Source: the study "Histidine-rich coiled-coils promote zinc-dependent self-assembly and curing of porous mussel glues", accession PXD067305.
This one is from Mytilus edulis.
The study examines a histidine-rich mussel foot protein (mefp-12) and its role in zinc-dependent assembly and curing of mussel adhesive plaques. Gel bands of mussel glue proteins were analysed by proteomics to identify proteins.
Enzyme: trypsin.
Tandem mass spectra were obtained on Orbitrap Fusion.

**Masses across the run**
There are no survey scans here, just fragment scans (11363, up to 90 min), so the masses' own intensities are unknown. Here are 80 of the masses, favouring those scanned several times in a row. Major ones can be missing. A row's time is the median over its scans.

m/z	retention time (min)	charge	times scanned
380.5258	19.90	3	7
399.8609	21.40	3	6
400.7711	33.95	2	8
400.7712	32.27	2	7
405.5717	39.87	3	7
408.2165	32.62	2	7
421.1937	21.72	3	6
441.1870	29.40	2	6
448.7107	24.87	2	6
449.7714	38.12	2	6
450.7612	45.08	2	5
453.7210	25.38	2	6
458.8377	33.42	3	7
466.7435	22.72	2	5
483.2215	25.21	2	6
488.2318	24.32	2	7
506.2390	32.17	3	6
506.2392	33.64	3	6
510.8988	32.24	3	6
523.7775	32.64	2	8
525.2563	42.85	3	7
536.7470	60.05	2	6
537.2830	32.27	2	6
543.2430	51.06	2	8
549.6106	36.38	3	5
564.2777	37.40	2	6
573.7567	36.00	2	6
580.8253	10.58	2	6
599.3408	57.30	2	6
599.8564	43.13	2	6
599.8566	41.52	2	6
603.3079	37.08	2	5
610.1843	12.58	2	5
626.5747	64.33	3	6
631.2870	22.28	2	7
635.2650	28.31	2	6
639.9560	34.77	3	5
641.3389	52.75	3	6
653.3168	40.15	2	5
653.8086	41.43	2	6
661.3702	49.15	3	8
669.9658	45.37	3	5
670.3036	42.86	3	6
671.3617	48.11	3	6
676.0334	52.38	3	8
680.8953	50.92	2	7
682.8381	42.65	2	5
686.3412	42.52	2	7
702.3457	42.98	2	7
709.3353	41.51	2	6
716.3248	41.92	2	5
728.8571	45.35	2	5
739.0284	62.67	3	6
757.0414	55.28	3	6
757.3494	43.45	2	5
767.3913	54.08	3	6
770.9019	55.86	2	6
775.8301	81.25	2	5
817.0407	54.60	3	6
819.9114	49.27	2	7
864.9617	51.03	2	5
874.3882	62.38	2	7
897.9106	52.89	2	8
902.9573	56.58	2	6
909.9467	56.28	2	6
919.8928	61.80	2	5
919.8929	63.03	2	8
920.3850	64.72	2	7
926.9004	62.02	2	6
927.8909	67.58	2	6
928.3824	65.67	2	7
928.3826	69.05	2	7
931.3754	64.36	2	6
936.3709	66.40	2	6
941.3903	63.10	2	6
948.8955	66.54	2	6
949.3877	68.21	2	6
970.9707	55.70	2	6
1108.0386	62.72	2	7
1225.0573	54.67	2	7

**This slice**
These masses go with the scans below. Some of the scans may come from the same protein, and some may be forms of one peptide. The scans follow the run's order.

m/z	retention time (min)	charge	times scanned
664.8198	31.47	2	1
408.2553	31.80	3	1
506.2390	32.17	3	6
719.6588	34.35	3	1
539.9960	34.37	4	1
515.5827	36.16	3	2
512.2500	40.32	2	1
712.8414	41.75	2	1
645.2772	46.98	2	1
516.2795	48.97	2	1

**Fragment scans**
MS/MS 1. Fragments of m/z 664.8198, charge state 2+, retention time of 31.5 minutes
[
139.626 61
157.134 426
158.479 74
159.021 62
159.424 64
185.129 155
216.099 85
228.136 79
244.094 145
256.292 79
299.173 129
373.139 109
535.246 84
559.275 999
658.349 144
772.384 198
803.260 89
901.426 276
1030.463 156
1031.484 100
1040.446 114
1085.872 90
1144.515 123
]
What it could be:
* ALNEENVPDEAK (99%)
Peaks accounted for: 157.134 [a2], 185.129 [b2], 216.099 [int. NE-CO], 228.136 [int. LN], 244.094 [int. NE], 299.173 [b3], 373.139 [int. NEE], 559.275 [y5], 658.349 [y6], 772.384 [y7], 901.426 [y8], 1030.463 [y9], 1144.515 [y10]

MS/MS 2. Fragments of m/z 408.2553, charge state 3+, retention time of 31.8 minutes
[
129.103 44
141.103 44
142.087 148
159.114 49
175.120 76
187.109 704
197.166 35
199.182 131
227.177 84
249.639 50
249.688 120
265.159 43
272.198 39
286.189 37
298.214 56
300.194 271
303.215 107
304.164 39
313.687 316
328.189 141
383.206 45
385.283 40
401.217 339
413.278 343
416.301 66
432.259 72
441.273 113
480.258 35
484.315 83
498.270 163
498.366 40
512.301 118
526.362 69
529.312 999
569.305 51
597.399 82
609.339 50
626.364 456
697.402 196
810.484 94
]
What it could be:
* IK(+58.01)IIAPPERK (70%)
Peaks accounted for: 129.103 [y1-H2O], 142.087 [b2-NH3 2+], 199.182 [int. II-CO], 227.177 [int. II], 265.159 [y4 2+], 272.198 [a2], 286.189 [y2-NH3], 298.214 [int. IIA], 300.194 [b2], 303.215 [y2], 313.687 [y5 2+], 383.206 [int. PER], 385.283 [a3], 413.278 [b3], 432.259 [y3], 480.258 [int. PPER], 484.315 [int. K(+58.01)IIA], 498.366 [a4], 526.362 [b4], 529.312 [y4], 597.399 [b5], 609.339 [y5-NH3], 626.364 [y5], 697.402 [y6], 810.484 [y7]

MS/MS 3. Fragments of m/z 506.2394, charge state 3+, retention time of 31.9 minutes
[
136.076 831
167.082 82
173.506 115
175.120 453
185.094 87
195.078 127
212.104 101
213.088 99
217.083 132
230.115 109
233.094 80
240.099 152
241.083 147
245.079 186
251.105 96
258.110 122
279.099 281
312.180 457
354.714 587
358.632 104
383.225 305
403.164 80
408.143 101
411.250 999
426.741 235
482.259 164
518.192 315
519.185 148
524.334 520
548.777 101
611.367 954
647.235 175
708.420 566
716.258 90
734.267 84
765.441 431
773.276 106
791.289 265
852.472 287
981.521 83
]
What it could be:
* QEYDESGPSIVHR (99%)
Peaks accounted for: 136.076 [Y immonium], 167.082 [int. PS-H2O], 175.120 [y1], 185.094 [int. PS], 217.083 [int. ES], 230.115 [a2], 240.099 [b2-H2O], 241.083 [b2-NH3], 245.079 [int. DE], 251.105 [int. YD-CO], 258.110 [b2], 279.099 [int. YD], 312.180 [y2], 354.714 [y6 2+], 383.225 [y7 2+], 403.164 [b3-H2O], 408.143 [int. EYD], 411.250 [y3], 426.741 [y8 2+], 482.259 [y9-H2O 2+], 518.192 [b4-H2O], 524.334 [y4], 548.777 [y10 2+], 611.367 [y5], 647.235 [b5-H2O], 708.420 [y6], 734.267 [b6-H2O], 765.441 [y7], 791.289 [b7-H2O], 852.472 [y8], 981.521 [y9]

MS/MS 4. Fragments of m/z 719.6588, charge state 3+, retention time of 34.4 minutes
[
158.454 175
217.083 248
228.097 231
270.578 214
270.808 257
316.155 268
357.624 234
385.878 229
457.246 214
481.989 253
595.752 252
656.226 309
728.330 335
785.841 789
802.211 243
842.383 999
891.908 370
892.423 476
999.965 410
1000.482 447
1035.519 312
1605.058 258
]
What it could be:
* ASSEVLDEGSTDKDHEFYK (90%)
Peaks accounted for: 217.083 [int. SE], 228.097 [b3-H2O], 457.246 [y3], 728.330 [y12 2+], 785.841 [y13 2+], 842.383 [y14 2+], 891.908 [y15 2+], 999.965 [y17 2+]

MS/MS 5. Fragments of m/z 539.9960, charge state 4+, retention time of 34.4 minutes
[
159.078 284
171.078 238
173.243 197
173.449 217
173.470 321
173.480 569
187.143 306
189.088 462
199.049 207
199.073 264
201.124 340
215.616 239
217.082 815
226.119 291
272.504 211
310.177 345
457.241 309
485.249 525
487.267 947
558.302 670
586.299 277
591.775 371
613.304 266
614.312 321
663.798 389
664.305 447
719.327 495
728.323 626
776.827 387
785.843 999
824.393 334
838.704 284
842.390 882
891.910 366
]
Same neutral mass as scan 4, in a different charge state and at about the same time. The peaks in common include that scan's y3, y12 2+, y13 2+, y14 2+ and y15 2+.
What it could be:
* ASSEVLDEGSTDKDHEFYK (99%)
Peaks accounted for: 159.078 [b2], 310.177 [y2], 457.241 [y3], 591.775 [y9 2+], 663.798 [y11 2+], 664.305 [y11 2+ isotope], 719.327 [y12-H2O 2+], 728.323 [y12 2+], 776.827 [y13-H2O 2+], 785.843 [y13 2+], 842.390 [y14 2+], 891.910 [y15 2+]

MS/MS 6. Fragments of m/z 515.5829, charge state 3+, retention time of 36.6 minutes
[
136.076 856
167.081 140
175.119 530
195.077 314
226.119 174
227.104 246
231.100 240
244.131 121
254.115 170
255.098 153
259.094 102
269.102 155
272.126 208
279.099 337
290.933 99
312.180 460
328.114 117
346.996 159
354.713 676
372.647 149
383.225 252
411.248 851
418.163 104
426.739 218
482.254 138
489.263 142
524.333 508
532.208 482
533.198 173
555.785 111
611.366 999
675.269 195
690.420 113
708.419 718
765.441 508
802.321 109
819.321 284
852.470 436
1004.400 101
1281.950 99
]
What it could be: none found

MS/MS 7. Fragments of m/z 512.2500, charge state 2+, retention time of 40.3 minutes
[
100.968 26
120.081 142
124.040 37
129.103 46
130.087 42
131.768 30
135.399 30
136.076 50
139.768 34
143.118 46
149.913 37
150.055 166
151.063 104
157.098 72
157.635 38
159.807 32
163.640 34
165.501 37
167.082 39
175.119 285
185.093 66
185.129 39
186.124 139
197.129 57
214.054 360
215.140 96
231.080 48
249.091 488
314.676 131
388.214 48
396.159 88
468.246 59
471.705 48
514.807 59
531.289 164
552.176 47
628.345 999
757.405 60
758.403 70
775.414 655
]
What it could be:
* TM(+15.99)FPGIADR (98%)
Peaks accounted for: 120.081 [F immonium], 175.119 [y1], 185.093 [b2-CH4SO], 185.129 [int. IA], 231.080 [b2-H2O], 249.091 [b2], 314.676 [y6 2+], 388.214 [y7 2+], 396.159 [b3], 531.289 [y5], 628.345 [y6], 757.405 [y7-H2O], 775.414 [y7]

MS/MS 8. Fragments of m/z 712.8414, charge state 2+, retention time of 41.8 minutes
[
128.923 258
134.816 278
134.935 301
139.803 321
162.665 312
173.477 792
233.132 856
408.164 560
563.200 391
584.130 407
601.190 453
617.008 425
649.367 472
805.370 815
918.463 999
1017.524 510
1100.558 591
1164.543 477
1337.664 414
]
What it could be:
* M(+15.99)IM(+15.99)VLDGETVER (90%)
Peaks accounted for: 233.132 [a2], 408.164 [b3], 805.370 [y7], 918.463 [y8], 1017.524 [y9], 1100.558 [y10-CH4SO]

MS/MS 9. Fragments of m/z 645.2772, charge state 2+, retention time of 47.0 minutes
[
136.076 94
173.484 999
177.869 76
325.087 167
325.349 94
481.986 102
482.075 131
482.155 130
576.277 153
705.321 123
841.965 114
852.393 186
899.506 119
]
What it could be:
* YC(+58.01)IFEGEASGR (90%)
Peaks accounted for: 136.076 [Y immonium], 325.087 [b2], 576.277 [y6], 705.321 [y7], 852.393 [y8]

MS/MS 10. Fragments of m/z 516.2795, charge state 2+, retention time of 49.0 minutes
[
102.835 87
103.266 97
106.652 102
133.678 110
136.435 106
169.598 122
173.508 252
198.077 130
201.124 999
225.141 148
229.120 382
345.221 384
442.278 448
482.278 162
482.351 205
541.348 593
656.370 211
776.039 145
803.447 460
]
What it could be:
* VEFDVPIGR (99%)
Peaks accounted for: 201.124 [a2], 229.120 [b2], 345.221 [y3], 442.278 [y4], 541.348 [y5], 656.370 [y6], 803.447 [y7]

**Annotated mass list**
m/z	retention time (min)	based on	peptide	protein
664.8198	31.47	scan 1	ALNEENVPDEAK	Severin,Gelsolin-like protein 2,Gelsolin-like protein 1 (A0A8S3SJC9)
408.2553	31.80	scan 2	IK(+58.01)IIAPPERK (uncertain)	ACTB_G1 (A0A8S3U9V1), if the peptide is right
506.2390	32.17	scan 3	QEYDESGPSIVHR	ACTB_G1 (A0A8S3U9V1)
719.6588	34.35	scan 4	ASSEVLDEGSTDKDHEFYK	Severin,Gelsolin-like protein 2,Gelsolin-like protein 1 (A0A8S3SJC9)
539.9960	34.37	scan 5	ASSEVLDEGSTDKDHEFYK	Severin,Gelsolin-like protein 2,Gelsolin-like protein 1 (A0A8S3SJC9)
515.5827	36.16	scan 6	unassigned	-
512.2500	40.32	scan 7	TM(+15.99)FPGIADR	ACTB_G1 (A0A8S3U9V1)
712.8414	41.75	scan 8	M(+15.99)IM(+15.99)VLDGETVER	Complex I-49kD (A0A8S3RW55)
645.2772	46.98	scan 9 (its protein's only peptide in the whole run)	YC(+58.01)IFEGEASGR	APMAP (A0A8S3T417) (rests on one peptide)
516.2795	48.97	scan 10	VEFDVPIGR	Complex I-49kD (A0A8S3RW55)

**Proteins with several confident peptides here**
- Scans 1, 4 and 5: 2 peptides of Severin,Gelsolin-like protein 2,Gelsolin-like protein 1 (MEDL_30708, A0A8S3SJC9). These scans cover residues 961-991 of its 1093 residues.
- Scans 3 and 7: 2 peptides of ACTB_G1 (MEDL_51363, A0A8S3U9V1). These scans cover residues 305-313 and 361-373 of its 376 residues. Scan 2 may belong here too.
- Scans 8 and 10: 2 peptides of Complex I-49kD (MEDL_26464, A0A8S3RW55). These scans cover residues 30-41 and 239-247 of its 388 residues.